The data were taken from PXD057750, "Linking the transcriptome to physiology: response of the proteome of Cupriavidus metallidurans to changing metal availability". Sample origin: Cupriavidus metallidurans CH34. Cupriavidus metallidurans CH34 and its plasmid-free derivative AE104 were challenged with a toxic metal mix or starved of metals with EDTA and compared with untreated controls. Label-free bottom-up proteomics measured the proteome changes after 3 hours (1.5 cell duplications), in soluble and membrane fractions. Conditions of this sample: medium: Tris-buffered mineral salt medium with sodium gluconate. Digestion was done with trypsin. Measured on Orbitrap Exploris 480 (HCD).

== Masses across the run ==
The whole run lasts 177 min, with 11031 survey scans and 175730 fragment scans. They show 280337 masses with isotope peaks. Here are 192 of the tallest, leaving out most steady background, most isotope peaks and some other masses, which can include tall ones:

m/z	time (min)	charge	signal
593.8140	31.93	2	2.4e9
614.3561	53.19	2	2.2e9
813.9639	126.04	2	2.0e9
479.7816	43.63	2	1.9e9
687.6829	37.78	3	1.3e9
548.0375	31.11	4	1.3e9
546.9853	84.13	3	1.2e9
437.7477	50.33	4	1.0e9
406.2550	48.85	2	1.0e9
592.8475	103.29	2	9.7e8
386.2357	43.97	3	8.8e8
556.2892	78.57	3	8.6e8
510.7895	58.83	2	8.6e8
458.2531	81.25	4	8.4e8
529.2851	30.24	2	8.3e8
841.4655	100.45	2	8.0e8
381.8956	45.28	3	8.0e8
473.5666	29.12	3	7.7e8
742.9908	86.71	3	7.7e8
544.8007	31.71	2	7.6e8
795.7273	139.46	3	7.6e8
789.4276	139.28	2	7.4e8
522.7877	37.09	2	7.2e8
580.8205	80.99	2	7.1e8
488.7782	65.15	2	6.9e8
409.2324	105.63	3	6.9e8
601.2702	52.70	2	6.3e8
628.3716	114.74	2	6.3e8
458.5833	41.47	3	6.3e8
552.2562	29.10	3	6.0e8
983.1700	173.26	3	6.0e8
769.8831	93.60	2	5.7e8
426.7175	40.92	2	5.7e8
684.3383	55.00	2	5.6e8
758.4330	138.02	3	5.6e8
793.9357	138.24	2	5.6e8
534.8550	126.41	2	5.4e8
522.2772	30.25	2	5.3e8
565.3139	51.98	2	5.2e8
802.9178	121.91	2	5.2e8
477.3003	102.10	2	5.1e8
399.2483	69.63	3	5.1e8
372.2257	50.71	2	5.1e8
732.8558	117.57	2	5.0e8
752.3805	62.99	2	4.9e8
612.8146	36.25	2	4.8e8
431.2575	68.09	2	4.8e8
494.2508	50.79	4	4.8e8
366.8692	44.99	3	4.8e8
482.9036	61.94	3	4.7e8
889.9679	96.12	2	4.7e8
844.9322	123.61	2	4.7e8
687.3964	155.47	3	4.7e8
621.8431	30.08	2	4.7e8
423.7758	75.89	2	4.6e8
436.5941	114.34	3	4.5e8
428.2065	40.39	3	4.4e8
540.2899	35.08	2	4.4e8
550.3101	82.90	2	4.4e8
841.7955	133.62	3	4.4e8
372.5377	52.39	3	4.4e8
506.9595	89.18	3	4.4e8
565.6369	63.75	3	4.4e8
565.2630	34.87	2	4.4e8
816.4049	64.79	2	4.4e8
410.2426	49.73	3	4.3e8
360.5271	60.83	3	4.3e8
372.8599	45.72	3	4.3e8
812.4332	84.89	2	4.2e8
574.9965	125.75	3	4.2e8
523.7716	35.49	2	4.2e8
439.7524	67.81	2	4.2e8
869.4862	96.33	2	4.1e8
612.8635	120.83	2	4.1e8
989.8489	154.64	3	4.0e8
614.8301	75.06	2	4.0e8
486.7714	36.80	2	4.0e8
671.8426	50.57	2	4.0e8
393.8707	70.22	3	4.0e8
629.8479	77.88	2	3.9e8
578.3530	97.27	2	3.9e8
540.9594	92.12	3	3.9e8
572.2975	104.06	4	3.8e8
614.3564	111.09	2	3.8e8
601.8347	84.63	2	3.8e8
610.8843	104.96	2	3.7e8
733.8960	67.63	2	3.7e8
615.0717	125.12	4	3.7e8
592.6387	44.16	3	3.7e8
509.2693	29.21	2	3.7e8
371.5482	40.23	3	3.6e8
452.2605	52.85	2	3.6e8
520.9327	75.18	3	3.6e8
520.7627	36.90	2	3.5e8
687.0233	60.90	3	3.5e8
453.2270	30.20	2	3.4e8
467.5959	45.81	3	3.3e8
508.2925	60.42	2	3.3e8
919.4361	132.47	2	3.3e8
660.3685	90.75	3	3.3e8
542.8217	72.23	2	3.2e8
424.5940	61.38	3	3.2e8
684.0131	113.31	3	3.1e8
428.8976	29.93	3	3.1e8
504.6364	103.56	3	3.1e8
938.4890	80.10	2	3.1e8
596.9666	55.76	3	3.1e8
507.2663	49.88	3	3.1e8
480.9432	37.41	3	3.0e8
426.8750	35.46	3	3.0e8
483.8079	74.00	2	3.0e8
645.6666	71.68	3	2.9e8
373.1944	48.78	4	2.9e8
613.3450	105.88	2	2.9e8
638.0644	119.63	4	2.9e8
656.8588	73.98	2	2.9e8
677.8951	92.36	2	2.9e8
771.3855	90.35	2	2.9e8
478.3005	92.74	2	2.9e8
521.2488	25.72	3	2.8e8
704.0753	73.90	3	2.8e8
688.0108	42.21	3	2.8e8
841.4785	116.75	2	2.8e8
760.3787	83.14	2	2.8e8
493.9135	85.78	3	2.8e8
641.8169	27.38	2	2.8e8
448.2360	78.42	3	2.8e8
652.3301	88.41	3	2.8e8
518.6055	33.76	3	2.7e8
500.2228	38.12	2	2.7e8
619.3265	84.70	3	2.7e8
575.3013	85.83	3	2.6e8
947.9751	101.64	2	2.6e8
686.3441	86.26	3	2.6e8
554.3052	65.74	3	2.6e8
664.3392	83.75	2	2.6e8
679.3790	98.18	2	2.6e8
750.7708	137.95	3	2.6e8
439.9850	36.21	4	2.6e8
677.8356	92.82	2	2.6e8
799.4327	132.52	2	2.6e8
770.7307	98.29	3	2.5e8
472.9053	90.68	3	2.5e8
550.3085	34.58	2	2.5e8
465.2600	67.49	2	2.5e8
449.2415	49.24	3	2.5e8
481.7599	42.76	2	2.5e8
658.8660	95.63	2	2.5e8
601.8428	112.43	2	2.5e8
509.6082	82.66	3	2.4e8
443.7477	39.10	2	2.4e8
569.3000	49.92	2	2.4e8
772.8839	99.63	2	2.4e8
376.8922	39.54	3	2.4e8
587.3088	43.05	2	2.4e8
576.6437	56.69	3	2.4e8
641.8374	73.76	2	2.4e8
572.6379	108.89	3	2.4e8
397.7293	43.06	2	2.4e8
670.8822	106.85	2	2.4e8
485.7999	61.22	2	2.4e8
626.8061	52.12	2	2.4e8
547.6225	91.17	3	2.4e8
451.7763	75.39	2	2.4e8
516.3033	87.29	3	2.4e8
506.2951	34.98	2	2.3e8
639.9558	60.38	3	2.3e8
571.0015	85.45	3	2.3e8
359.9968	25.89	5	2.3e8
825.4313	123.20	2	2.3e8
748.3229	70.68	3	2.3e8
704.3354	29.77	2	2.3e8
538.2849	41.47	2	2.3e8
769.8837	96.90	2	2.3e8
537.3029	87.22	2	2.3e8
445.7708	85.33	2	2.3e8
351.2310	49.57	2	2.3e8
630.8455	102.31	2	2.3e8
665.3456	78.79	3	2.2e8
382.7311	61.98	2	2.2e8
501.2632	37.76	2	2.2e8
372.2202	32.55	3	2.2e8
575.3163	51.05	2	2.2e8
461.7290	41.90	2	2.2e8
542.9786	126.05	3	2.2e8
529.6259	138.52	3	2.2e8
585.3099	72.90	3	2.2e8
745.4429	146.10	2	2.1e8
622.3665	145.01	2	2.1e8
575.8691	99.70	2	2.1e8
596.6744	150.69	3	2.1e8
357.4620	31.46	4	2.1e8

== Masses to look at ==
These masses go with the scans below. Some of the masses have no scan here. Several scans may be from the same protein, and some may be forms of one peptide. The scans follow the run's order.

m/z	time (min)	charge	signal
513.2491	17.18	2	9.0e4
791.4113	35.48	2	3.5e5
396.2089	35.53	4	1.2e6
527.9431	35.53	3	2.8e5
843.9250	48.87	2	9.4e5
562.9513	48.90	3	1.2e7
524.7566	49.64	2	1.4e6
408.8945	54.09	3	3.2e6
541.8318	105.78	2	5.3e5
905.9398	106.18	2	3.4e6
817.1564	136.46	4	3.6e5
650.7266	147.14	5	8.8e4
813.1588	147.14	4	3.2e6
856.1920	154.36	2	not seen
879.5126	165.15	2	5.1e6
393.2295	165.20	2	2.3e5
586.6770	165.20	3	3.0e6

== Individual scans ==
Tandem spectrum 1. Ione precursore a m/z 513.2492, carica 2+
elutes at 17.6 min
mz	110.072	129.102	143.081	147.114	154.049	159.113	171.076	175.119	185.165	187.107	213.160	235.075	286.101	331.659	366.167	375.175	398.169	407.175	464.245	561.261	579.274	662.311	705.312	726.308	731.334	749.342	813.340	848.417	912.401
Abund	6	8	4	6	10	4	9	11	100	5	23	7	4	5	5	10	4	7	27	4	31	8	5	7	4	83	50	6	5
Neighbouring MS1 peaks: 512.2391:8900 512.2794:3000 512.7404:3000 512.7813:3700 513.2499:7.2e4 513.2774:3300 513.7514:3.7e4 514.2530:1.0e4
Best hit: LVSM[Oxidation]DTTSR (firm, 99%)
Identified fragments: 159.113 int. VS-CO; 175.119 y1; 185.165 a2; 187.107 int. VS; 213.160 b2; 235.075 int. SM[Oxidation]; 375.175 y7-CH4SO^2; 398.169 y7-H2O^2; 407.175 y7^2; 464.245 y4; 561.261 y5-H2O; 579.274 y5; 662.311 y6-CH4SO; 726.308 y6; 749.342 y7-CH4SO; 813.340 y7; 848.417 y8-CH4SO; 912.401 y8

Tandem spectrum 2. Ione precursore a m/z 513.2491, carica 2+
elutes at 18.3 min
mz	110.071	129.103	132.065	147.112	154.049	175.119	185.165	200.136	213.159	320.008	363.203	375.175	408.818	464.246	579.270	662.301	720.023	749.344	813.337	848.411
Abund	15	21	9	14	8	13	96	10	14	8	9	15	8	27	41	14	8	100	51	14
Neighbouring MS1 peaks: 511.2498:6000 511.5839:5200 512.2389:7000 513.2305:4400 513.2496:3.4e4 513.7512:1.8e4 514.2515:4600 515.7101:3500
The same precursor as scan 1. Shared peaks include that scan's b2, y1, y4, y5 and y7.
Best hit: LVSM[Oxidation]DTTSR (firm, 99%)
Identified fragments: 175.119 y1; 185.165 a2; 213.159 b2; 363.203 y3; 464.246 y4; 579.270 y5; 749.344 y7-CH4SO; 813.337 y7; 848.411 y8-CH4SO

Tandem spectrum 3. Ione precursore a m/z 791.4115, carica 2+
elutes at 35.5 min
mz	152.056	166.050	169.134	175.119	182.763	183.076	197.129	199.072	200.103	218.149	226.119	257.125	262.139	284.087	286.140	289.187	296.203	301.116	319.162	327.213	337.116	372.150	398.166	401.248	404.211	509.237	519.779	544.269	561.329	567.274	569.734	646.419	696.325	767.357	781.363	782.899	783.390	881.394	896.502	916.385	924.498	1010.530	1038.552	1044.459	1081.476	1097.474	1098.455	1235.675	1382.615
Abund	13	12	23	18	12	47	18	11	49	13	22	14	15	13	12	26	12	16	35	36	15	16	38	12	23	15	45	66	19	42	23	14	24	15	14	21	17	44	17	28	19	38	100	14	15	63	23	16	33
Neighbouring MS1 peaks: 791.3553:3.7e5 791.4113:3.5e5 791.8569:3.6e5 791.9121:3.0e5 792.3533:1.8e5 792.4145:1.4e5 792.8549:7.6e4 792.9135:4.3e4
Best hit: GLRPHLSYNPQGDK (good, 90%)
Identified fragments: 262.139 y2; 301.116 int. QGD; 319.162 y3; 327.213 b3; 398.166 int. PQGD; 519.779 b9^2; 544.269 y5; 561.329 b5; 782.899 parent-NH3^2; 924.498 b8; 1038.552 b9
Apparently also in the isolation window: AQGDLSENAEYDAAK, 2+, precursor 791.35. Ions: 200.103 b2; 218.149 y2; 257.125 b3; 289.187 y3; 372.150 b4; 404.211 y4; 567.274 y5; 767.357 y7; 881.394 y8; 1097.474 y10

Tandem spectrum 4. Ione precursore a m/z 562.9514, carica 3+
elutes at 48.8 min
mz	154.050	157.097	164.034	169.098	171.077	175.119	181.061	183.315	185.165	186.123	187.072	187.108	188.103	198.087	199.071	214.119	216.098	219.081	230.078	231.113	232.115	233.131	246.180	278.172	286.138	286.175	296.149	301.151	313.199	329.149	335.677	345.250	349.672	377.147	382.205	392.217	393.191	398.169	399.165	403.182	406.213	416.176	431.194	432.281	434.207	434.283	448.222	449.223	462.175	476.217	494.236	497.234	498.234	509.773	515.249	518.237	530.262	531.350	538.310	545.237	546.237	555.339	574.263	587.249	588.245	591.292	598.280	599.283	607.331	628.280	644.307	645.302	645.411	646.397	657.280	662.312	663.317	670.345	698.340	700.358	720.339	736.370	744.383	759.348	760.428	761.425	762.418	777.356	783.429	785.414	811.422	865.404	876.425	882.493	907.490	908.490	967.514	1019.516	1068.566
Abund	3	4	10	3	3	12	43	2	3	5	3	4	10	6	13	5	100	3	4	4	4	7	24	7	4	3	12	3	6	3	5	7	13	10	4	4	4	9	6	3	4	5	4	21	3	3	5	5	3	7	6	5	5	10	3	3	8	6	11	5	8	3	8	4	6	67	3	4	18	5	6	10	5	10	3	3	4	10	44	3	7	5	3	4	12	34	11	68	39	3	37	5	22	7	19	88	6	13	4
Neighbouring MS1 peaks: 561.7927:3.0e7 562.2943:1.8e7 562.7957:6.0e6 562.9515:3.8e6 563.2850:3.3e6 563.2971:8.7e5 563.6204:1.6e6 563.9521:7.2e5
Best hit: GVRPAGC[Carbamidomethyl]IVGEPTSMR (firm, 99%)
Identified fragments: 157.097 b2; 175.119 y1; 286.138 int. VGE; 296.149 y5^2; 313.199 b3; 349.672 b7^2; 393.191 y3; 406.213 b8^2; 494.236 y4; 538.310 b6; 574.263 y5-NH3; 591.292 y5; 670.345 a7; 698.340 b7; 720.339 y6; 759.348 y7-H2O; 777.356 y7; 783.429 a8; 811.422 b8; 876.425 y8; 967.514 b10
Apparently also in the isolation window: SQFDNVSVVK, 2+, precursor 561.79. Ions: 216.098 b2; 246.180 y2; 345.250 y3; 432.281 y4; 531.350 y5; 907.490 y8

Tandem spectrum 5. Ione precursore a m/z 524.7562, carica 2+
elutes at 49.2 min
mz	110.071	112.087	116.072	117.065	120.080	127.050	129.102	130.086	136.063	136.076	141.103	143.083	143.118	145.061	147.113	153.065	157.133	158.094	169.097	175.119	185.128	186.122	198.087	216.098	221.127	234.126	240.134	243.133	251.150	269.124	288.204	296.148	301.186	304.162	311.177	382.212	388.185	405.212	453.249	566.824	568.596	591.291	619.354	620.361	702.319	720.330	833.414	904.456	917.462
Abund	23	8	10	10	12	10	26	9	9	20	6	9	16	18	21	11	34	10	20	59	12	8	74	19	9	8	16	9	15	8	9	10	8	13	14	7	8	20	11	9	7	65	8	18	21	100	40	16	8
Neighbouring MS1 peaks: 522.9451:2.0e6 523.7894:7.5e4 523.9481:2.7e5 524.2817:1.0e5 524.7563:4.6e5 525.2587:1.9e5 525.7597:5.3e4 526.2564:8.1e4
Best hit: GSALEWTER (firm, 99%)
Identified fragments: 112.087 R-NH3 immonium; 117.065 a2; 127.050 b2-H2O; 145.061 b2; 157.133 int. AL-CO; 158.094 y1-NH3; 175.119 y1; 185.128 int. AL; 198.087 b3-H2O; 216.098 b3; 243.133 int. LE; 296.148 y4^2; 304.162 y2; 388.185 y3-NH3; 405.212 y3; 591.291 y4; 702.319 y5-H2O; 720.330 y5; 833.414 y6; 904.456 y7

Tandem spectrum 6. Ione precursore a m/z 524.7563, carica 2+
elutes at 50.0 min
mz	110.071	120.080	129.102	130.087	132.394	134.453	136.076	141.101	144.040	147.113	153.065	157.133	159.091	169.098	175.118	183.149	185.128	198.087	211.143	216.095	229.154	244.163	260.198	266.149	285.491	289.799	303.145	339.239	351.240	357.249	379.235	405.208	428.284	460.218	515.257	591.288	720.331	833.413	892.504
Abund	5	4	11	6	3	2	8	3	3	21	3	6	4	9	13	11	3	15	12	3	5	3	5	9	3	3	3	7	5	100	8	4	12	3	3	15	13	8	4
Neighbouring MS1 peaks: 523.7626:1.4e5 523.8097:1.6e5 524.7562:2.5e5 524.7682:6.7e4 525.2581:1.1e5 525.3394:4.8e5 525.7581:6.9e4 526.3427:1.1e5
The same precursor as scan 5. Recurring here: that scan's b3, y1, y3, y4, y5 and y6.
Best hit: GSALEWTER (firm, 99%)
Identified fragments: 159.091 W immonium; 175.118 y1; 198.087 b3-H2O; 216.095 b3; 405.208 y3; 591.288 y4; 720.331 y5; 833.413 y6

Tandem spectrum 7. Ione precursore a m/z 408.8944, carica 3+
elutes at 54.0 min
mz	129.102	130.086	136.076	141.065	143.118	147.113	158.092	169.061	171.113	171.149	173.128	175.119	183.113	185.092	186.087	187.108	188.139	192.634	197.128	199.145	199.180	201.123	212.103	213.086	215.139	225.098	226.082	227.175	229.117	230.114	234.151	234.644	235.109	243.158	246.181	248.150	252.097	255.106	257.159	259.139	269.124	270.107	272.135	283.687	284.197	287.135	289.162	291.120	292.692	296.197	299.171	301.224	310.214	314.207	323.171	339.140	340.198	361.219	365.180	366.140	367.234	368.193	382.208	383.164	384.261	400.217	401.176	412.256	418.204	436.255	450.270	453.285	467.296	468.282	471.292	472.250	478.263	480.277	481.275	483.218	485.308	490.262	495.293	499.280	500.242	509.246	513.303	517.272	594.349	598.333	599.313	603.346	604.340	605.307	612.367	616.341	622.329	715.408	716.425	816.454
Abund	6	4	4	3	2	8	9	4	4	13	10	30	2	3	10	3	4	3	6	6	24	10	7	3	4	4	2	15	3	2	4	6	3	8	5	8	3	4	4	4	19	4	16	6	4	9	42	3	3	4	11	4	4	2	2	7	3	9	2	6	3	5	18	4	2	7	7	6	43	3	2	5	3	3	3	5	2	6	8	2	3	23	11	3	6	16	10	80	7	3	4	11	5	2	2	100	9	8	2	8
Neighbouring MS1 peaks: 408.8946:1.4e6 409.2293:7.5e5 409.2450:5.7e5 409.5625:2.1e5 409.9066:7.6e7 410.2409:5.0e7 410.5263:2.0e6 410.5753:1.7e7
Best hit: HSNLGLIESVR (firm, 99%)
Identified fragments: 158.092 y1-NH3; 175.119 y1; 225.098 b2; 257.159 y2-NH3; 284.197 int. LGL; 339.140 b3; 361.219 y3; 472.250 y4-H2O; 490.262 y4; 509.246 b5; 517.272 b10-NH3^2; 603.346 y5; 605.307 b6-NH3; 622.329 b6; 716.425 y6

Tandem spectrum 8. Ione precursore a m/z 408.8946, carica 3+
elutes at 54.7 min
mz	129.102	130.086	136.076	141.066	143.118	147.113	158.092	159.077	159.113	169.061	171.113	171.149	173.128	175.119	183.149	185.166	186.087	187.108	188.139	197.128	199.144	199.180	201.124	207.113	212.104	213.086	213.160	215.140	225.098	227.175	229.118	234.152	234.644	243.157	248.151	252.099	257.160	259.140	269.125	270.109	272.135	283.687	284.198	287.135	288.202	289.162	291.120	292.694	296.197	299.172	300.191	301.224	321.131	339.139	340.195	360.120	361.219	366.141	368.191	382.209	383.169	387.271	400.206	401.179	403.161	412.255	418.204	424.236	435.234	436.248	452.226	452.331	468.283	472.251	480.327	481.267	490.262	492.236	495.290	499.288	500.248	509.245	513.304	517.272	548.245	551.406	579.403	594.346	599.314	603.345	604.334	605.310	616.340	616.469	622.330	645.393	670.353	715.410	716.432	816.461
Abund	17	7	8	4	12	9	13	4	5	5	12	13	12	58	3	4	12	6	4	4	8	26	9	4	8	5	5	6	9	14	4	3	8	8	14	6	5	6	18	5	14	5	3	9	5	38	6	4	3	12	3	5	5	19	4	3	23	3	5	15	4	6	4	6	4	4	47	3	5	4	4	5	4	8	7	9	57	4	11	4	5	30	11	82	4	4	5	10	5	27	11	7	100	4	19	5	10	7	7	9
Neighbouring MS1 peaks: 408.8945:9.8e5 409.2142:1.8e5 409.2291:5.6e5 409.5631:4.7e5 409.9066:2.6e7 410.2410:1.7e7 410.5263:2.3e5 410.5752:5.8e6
The same precursor as scan 7. Shared peaks include scan 7's b3, b5, b6, y1, y3, y4, y5 and y6.
Best hit: HSNLGLIESVR (firm, 99%)
Identified fragments: 158.092 y1-NH3; 175.119 y1; 225.098 b2; 257.160 y2-NH3; 284.198 int. LGL; 321.131 b3-H2O; 339.139 b3; 361.219 y3; 452.226 b4; 472.251 y4-H2O; 490.262 y4; 509.245 b5; 517.272 b10-NH3^2; 603.345 y5; 622.330 b6; 716.432 y6

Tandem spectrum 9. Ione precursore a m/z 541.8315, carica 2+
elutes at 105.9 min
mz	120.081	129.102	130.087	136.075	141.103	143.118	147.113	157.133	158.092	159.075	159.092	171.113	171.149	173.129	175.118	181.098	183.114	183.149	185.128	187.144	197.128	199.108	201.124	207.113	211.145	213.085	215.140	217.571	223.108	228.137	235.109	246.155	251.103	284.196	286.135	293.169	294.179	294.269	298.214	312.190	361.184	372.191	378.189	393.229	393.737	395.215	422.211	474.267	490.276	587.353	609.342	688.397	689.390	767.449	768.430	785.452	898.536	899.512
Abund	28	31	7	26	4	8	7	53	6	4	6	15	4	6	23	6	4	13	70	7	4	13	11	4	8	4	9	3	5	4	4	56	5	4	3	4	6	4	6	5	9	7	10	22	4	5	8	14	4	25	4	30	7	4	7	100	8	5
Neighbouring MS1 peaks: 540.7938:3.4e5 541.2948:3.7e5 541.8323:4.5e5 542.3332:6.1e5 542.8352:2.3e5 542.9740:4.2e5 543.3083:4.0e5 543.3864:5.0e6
Best hit: ALLPTILDAR (firm, 99%)
Identified fragments: 157.133 a2; 158.092 y1-NH3; 171.113 int. PT-CO; 175.118 y1; 181.098 int. PT-H2O; 183.149 int. LP-CO; 185.128 b2; 187.144 int. TI-CO; 197.128 int. TI-H2O; 199.108 int. PT; 211.145 int. LP; 215.140 int. TI; 246.155 y2; 294.179 y5^2; 298.214 b3; 312.190 int. LPT; 361.184 y3; 393.229 y7^2; 474.267 y4; 587.353 y5; 688.397 y6; 767.449 y7-H2O; 768.430 y7-NH3; 785.452 y7; 898.536 y8

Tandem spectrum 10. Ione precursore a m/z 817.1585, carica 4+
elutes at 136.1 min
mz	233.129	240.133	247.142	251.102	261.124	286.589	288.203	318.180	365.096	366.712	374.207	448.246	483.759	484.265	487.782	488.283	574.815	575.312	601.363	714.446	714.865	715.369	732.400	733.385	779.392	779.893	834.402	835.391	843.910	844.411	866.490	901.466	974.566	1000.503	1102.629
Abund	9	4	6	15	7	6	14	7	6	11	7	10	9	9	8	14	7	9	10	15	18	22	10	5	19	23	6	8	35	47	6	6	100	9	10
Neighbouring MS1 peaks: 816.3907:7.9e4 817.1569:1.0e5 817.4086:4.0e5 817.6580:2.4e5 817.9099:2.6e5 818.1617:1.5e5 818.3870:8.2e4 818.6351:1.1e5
Best hit: LREPVHYALSFDEEIGC[Carbamidomethyl]M[Oxidation]GAPYLLAELR (good, 90%)
Identified fragments: 233.129 int. PY-CO; 240.133 b4-NH3^2; 261.124 int. PY; 288.203 y2; 365.096 int. GC[Carbamidomethyl]M[Oxidation]; 366.712 b6^2; 374.207 int. PYL; 448.246 b7^2; 483.759 b8^2; 484.265 b8^2+i; 487.782 y8^2; 488.283 y4; 574.815 b10-H2O^2; 575.312 b10-NH3^2; 601.363 y5; 714.446 y6; 714.865 b12^2; 715.369 b12^2+i; 779.392 b13^2; 779.893 b13^2+i; 835.391 b14-NH3^2; 843.910 b14^2; 844.411 b14^2+i; 974.566 y8; 1102.629 y10

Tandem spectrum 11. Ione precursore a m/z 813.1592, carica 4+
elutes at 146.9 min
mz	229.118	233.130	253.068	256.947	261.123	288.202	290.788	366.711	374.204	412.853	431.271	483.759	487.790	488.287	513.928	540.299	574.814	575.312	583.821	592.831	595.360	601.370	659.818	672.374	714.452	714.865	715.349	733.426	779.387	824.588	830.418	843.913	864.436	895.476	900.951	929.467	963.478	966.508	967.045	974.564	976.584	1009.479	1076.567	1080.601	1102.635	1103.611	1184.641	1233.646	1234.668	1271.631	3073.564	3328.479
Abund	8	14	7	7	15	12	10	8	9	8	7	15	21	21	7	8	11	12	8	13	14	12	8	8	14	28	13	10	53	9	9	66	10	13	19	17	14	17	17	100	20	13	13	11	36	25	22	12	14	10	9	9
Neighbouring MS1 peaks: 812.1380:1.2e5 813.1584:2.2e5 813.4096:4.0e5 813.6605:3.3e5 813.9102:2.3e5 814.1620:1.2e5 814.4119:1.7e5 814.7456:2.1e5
Relative to scan 10, this peptide measures about 16.00 Da lighter. The peaks in common include that scan's b14^2, y2, y4, y5, y6, y8, y8^2 and y10.
Best hit: LREPVHYALSFDEEIGC[Carbamidomethyl]MGAPYLLAELR (firm, 99%)
Identified fragments: 233.130 int. PY-CO; 261.123 int. PY; 288.202 y2; 366.711 b6^2; 374.204 int. PYL; 483.759 b8^2; 487.790 y8^2; 488.287 y4; 540.299 b9^2; 574.814 b10-H2O^2; 575.312 b10-NH3^2; 583.821 b10^2; 595.360 b5; 601.370 y5; 714.452 y6; 714.865 b12^2; 779.387 b13^2; 843.913 b14^2; 895.476 b7; 966.508 b8; 974.564 y8; 1102.635 y10; 1233.646 y11

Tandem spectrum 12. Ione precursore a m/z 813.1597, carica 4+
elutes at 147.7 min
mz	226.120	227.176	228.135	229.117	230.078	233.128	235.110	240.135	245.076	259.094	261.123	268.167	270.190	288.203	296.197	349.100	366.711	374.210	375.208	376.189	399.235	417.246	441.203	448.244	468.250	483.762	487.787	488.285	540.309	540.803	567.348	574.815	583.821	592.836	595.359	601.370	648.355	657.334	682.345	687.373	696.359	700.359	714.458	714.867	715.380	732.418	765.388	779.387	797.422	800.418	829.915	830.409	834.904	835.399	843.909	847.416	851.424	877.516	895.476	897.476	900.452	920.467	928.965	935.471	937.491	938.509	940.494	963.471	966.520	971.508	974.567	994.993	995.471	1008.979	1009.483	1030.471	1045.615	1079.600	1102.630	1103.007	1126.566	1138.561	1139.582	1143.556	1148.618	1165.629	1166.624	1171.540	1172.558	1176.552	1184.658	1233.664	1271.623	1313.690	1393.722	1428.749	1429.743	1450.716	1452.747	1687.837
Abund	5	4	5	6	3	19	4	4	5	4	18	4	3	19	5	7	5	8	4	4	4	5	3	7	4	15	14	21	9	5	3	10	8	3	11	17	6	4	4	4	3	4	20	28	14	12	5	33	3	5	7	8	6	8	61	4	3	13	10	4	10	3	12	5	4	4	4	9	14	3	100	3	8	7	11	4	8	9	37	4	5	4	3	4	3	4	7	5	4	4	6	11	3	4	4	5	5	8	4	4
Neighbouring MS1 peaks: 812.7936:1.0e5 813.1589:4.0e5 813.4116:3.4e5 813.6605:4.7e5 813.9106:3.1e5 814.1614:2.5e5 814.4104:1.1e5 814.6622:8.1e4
Same precursor as scan 11. The peaks in common include that scan's y2, y4, y5, y6, y8, y8^2, y10 and y11.
Best hit: LREPVHYALSFDEEIGC[Carbamidomethyl]MGAPYLLAELR (firm, 99%)
Identified fragments: 226.120 int. GAP; 227.176 int. LL; 233.128 int. PY-CO; 235.110 int. YA; 240.135 b4-NH3^2; 245.076 int. DE; 259.094 int. EE; 261.123 int. PY; 270.190 b2; 288.203 y2; 349.100 int. GC[Carbamidomethyl]M; 366.711 b6^2; 374.210 int. PYL; 399.235 b3; 417.246 y3; 448.244 b7^2; 483.762 b8^2; 487.787 y8^2; 488.285 y4; 540.309 b9^2; 574.815 b10-H2O^2; 583.821 b10^2; 595.359 b5; 601.370 y5; 648.355 b11-H2O^2; 687.373 int. PYLLAE; 714.458 y6; 714.867 b12^2; 715.380 b6-NH3; 732.418 b6; 779.387 b13^2; 834.904 b14-H2O^2; 835.399 b14-NH3^2; 843.909 b14^2; 877.516 y7; 895.476 b7; 900.452 b15^2; 928.965 b16^2; 966.520 b8; 974.567 y8; 1008.979 b17^2; 1009.483 b17^2+i; 1045.615 y9; 1079.600 b9; 1102.630 y10; 1103.007 b19^2; 1148.618 b10-H2O; 1166.624 b10; 1233.664 y11; 1313.690 b11; 1428.749 b12; 1429.743 b12+i; 1450.716 y13

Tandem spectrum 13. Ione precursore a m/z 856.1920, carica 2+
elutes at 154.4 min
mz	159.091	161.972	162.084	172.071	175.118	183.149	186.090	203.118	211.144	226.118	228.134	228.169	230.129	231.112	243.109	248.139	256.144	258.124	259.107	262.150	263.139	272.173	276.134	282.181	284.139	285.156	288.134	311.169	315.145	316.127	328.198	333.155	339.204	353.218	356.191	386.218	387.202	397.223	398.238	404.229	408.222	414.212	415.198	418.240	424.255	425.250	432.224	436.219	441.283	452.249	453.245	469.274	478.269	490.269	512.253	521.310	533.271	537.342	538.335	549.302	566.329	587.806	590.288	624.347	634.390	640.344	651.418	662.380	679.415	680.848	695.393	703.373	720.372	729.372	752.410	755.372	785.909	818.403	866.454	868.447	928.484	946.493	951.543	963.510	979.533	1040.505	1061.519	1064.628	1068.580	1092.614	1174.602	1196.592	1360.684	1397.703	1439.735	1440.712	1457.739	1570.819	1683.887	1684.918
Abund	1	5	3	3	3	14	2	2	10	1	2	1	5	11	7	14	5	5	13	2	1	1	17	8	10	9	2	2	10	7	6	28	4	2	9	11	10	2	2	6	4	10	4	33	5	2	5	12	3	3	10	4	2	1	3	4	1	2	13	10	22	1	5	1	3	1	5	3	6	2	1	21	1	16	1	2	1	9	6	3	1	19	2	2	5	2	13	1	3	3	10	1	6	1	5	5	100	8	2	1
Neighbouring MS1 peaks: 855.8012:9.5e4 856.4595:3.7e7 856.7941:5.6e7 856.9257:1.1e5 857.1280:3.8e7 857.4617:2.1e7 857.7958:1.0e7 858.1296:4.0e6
Best hit: none found

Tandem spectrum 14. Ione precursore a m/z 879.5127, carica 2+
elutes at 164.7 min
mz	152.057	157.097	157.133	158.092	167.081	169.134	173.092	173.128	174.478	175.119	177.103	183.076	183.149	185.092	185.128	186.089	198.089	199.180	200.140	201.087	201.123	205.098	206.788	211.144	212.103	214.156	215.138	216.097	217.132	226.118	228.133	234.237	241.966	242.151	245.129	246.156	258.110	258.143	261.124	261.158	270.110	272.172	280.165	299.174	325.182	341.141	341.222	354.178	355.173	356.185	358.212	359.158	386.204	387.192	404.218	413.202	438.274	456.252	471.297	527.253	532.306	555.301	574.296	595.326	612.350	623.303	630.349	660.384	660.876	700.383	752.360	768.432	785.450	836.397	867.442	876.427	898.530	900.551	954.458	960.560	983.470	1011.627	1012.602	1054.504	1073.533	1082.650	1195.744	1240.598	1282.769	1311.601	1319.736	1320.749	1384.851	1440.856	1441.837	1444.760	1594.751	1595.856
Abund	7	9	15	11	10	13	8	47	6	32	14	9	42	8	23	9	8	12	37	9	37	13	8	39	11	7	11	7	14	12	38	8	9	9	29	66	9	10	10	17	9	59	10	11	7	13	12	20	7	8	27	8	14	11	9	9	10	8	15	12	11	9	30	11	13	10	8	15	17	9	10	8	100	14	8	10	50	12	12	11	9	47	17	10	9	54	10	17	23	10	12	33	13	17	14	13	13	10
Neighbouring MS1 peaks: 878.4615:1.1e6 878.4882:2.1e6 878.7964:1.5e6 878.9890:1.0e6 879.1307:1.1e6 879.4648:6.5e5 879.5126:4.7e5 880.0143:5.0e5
Compared with scan 9, the neutral mass is about 675.36 Da heavier. Recurring here: that scan's y1, y2, y7 and y8.
Best hit: GFIGTSLALLPTILDAR (firm, 99%)
Identified fragments: 158.092 y1-NH3; 175.119 y1; 177.103 a2; 205.098 b2; 246.156 y2; 456.252 y4-H2O; 768.432 y7-NH3; 785.450 y7; 898.530 y8; 1011.627 y9; 1082.650 y10; 1195.744 y11; 1282.769 y12; 1440.856 y14

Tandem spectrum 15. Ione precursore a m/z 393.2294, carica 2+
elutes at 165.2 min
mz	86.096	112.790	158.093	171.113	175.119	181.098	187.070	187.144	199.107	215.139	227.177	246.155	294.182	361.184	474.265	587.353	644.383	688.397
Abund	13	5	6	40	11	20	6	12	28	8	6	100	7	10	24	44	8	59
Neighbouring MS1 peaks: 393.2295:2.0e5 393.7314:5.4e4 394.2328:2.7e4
Relative to scan 9, this peptide measures about 297.20 Da lighter. Shared peaks include that scan's y1, y2, y3, y4, y5, y5^2 and y6.
Best hit: PTILDAR (firm, 99%)
Identified fragments: 86.096 L/I immonium; 158.093 y1-NH3; 171.113 a2; 175.119 y1; 181.098 b2-H2O; 187.070 int. DA; 187.144 int. TI-CO; 199.107 b2; 215.139 int. TI; 227.177 int. IL; 246.155 y2; 294.182 y5^2; 361.184 y3; 474.265 y4; 587.353 y5; 688.397 y6

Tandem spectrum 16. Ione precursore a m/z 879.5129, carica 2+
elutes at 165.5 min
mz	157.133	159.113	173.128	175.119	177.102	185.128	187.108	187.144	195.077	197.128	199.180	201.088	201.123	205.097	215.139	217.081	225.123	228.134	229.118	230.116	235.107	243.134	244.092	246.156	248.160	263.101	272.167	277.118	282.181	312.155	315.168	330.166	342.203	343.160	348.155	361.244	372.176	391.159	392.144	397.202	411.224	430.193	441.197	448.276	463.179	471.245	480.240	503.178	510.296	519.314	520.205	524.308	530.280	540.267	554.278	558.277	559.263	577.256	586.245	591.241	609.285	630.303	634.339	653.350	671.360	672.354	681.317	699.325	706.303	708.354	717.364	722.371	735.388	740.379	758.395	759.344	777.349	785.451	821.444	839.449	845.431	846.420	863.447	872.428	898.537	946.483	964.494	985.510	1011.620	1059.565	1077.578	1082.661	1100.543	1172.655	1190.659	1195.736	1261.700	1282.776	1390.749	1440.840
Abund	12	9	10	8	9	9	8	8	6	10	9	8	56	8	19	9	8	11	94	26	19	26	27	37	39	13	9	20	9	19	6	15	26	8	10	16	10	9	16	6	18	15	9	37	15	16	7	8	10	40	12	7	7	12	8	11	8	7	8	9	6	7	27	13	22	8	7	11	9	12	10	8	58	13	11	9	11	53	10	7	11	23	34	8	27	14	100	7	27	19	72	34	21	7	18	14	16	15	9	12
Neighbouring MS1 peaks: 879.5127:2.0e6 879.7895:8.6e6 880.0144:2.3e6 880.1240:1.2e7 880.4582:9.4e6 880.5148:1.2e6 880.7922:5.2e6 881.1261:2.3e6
The same precursor as scan 14. Recurring here: scan 14's y2, y7, y8, y9, y10, y11, y12 and y14.
Best hit: GFIGTSLALLPTILDAR (firm, 98%)
Identified fragments: 175.119 y1; 177.102 a2; 205.097 b2; 246.156 y2; 785.451 y7; 898.537 y8; 1011.620 y9; 1082.661 y10; 1195.736 y11; 1282.776 y12; 1440.840 y14
Apparently also in the isolation window: VELESLSVQDFEAILTQTDASLTK, 3+, precursor 879.79. Ions: 229.118 b2; 248.160 y2; 342.203 b3; 361.244 y3; 448.276 y4; 471.245 b4; 519.314 y5; 558.277 b5; 634.339 y6; 671.360 b6; 735.388 y7; 758.395 b7; 863.447 y8; 964.494 y9; 1077.578 y10; 1100.543 b10; 1190.659 y11; 1261.700 y12; 1390.749 y13

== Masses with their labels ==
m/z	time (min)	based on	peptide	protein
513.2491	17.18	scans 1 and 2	LVSM[Oxidation]DTTSR	argE1
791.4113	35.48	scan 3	GLRPHLSYNPQGDK	argE1
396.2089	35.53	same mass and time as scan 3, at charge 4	GLRPHLSYNPQGDK	argE1
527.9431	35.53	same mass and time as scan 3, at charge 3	GLRPHLSYNPQGDK	argE1
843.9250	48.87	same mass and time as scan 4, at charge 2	GVRPAGC[Carbamidomethyl]IVGEPTSMR	argE1
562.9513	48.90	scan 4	GVRPAGC[Carbamidomethyl]IVGEPTSMR	argE1
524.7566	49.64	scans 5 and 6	GSALEWTER	argE1
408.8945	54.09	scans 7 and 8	HSNLGLIESVR	argE1
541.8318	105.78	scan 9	ALLPTILDAR	argE1
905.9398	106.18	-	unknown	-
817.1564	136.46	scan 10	LREPVHYALSFDEEIGC[Carbamidomethyl]M[Oxidation]GAPYLLAELR	argE1
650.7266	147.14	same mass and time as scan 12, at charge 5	LREPVHYALSFDEEIGC[Carbamidomethyl]MGAPYLLAELR	argE1
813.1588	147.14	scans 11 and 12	LREPVHYALSFDEEIGC[Carbamidomethyl]MGAPYLLAELR	argE1
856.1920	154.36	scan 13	unknown	-
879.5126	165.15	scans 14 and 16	GFIGTSLALLPTILDAR	argE1
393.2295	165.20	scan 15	PTILDAR	argE1
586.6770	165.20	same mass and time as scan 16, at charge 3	GFIGTSLALLPTILDAR	argE1

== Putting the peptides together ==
- Scans 1, 2, 3, 4, 5, 6, 7, 8, 9, 10, 11, 12, 14, 15 and 16: 9 peptides of Acetylornithine deacetylase (argE1, Q1LLZ1). These scans cover residues 26-54, 61-74, 132-176 and 179-194 of its 411 residues.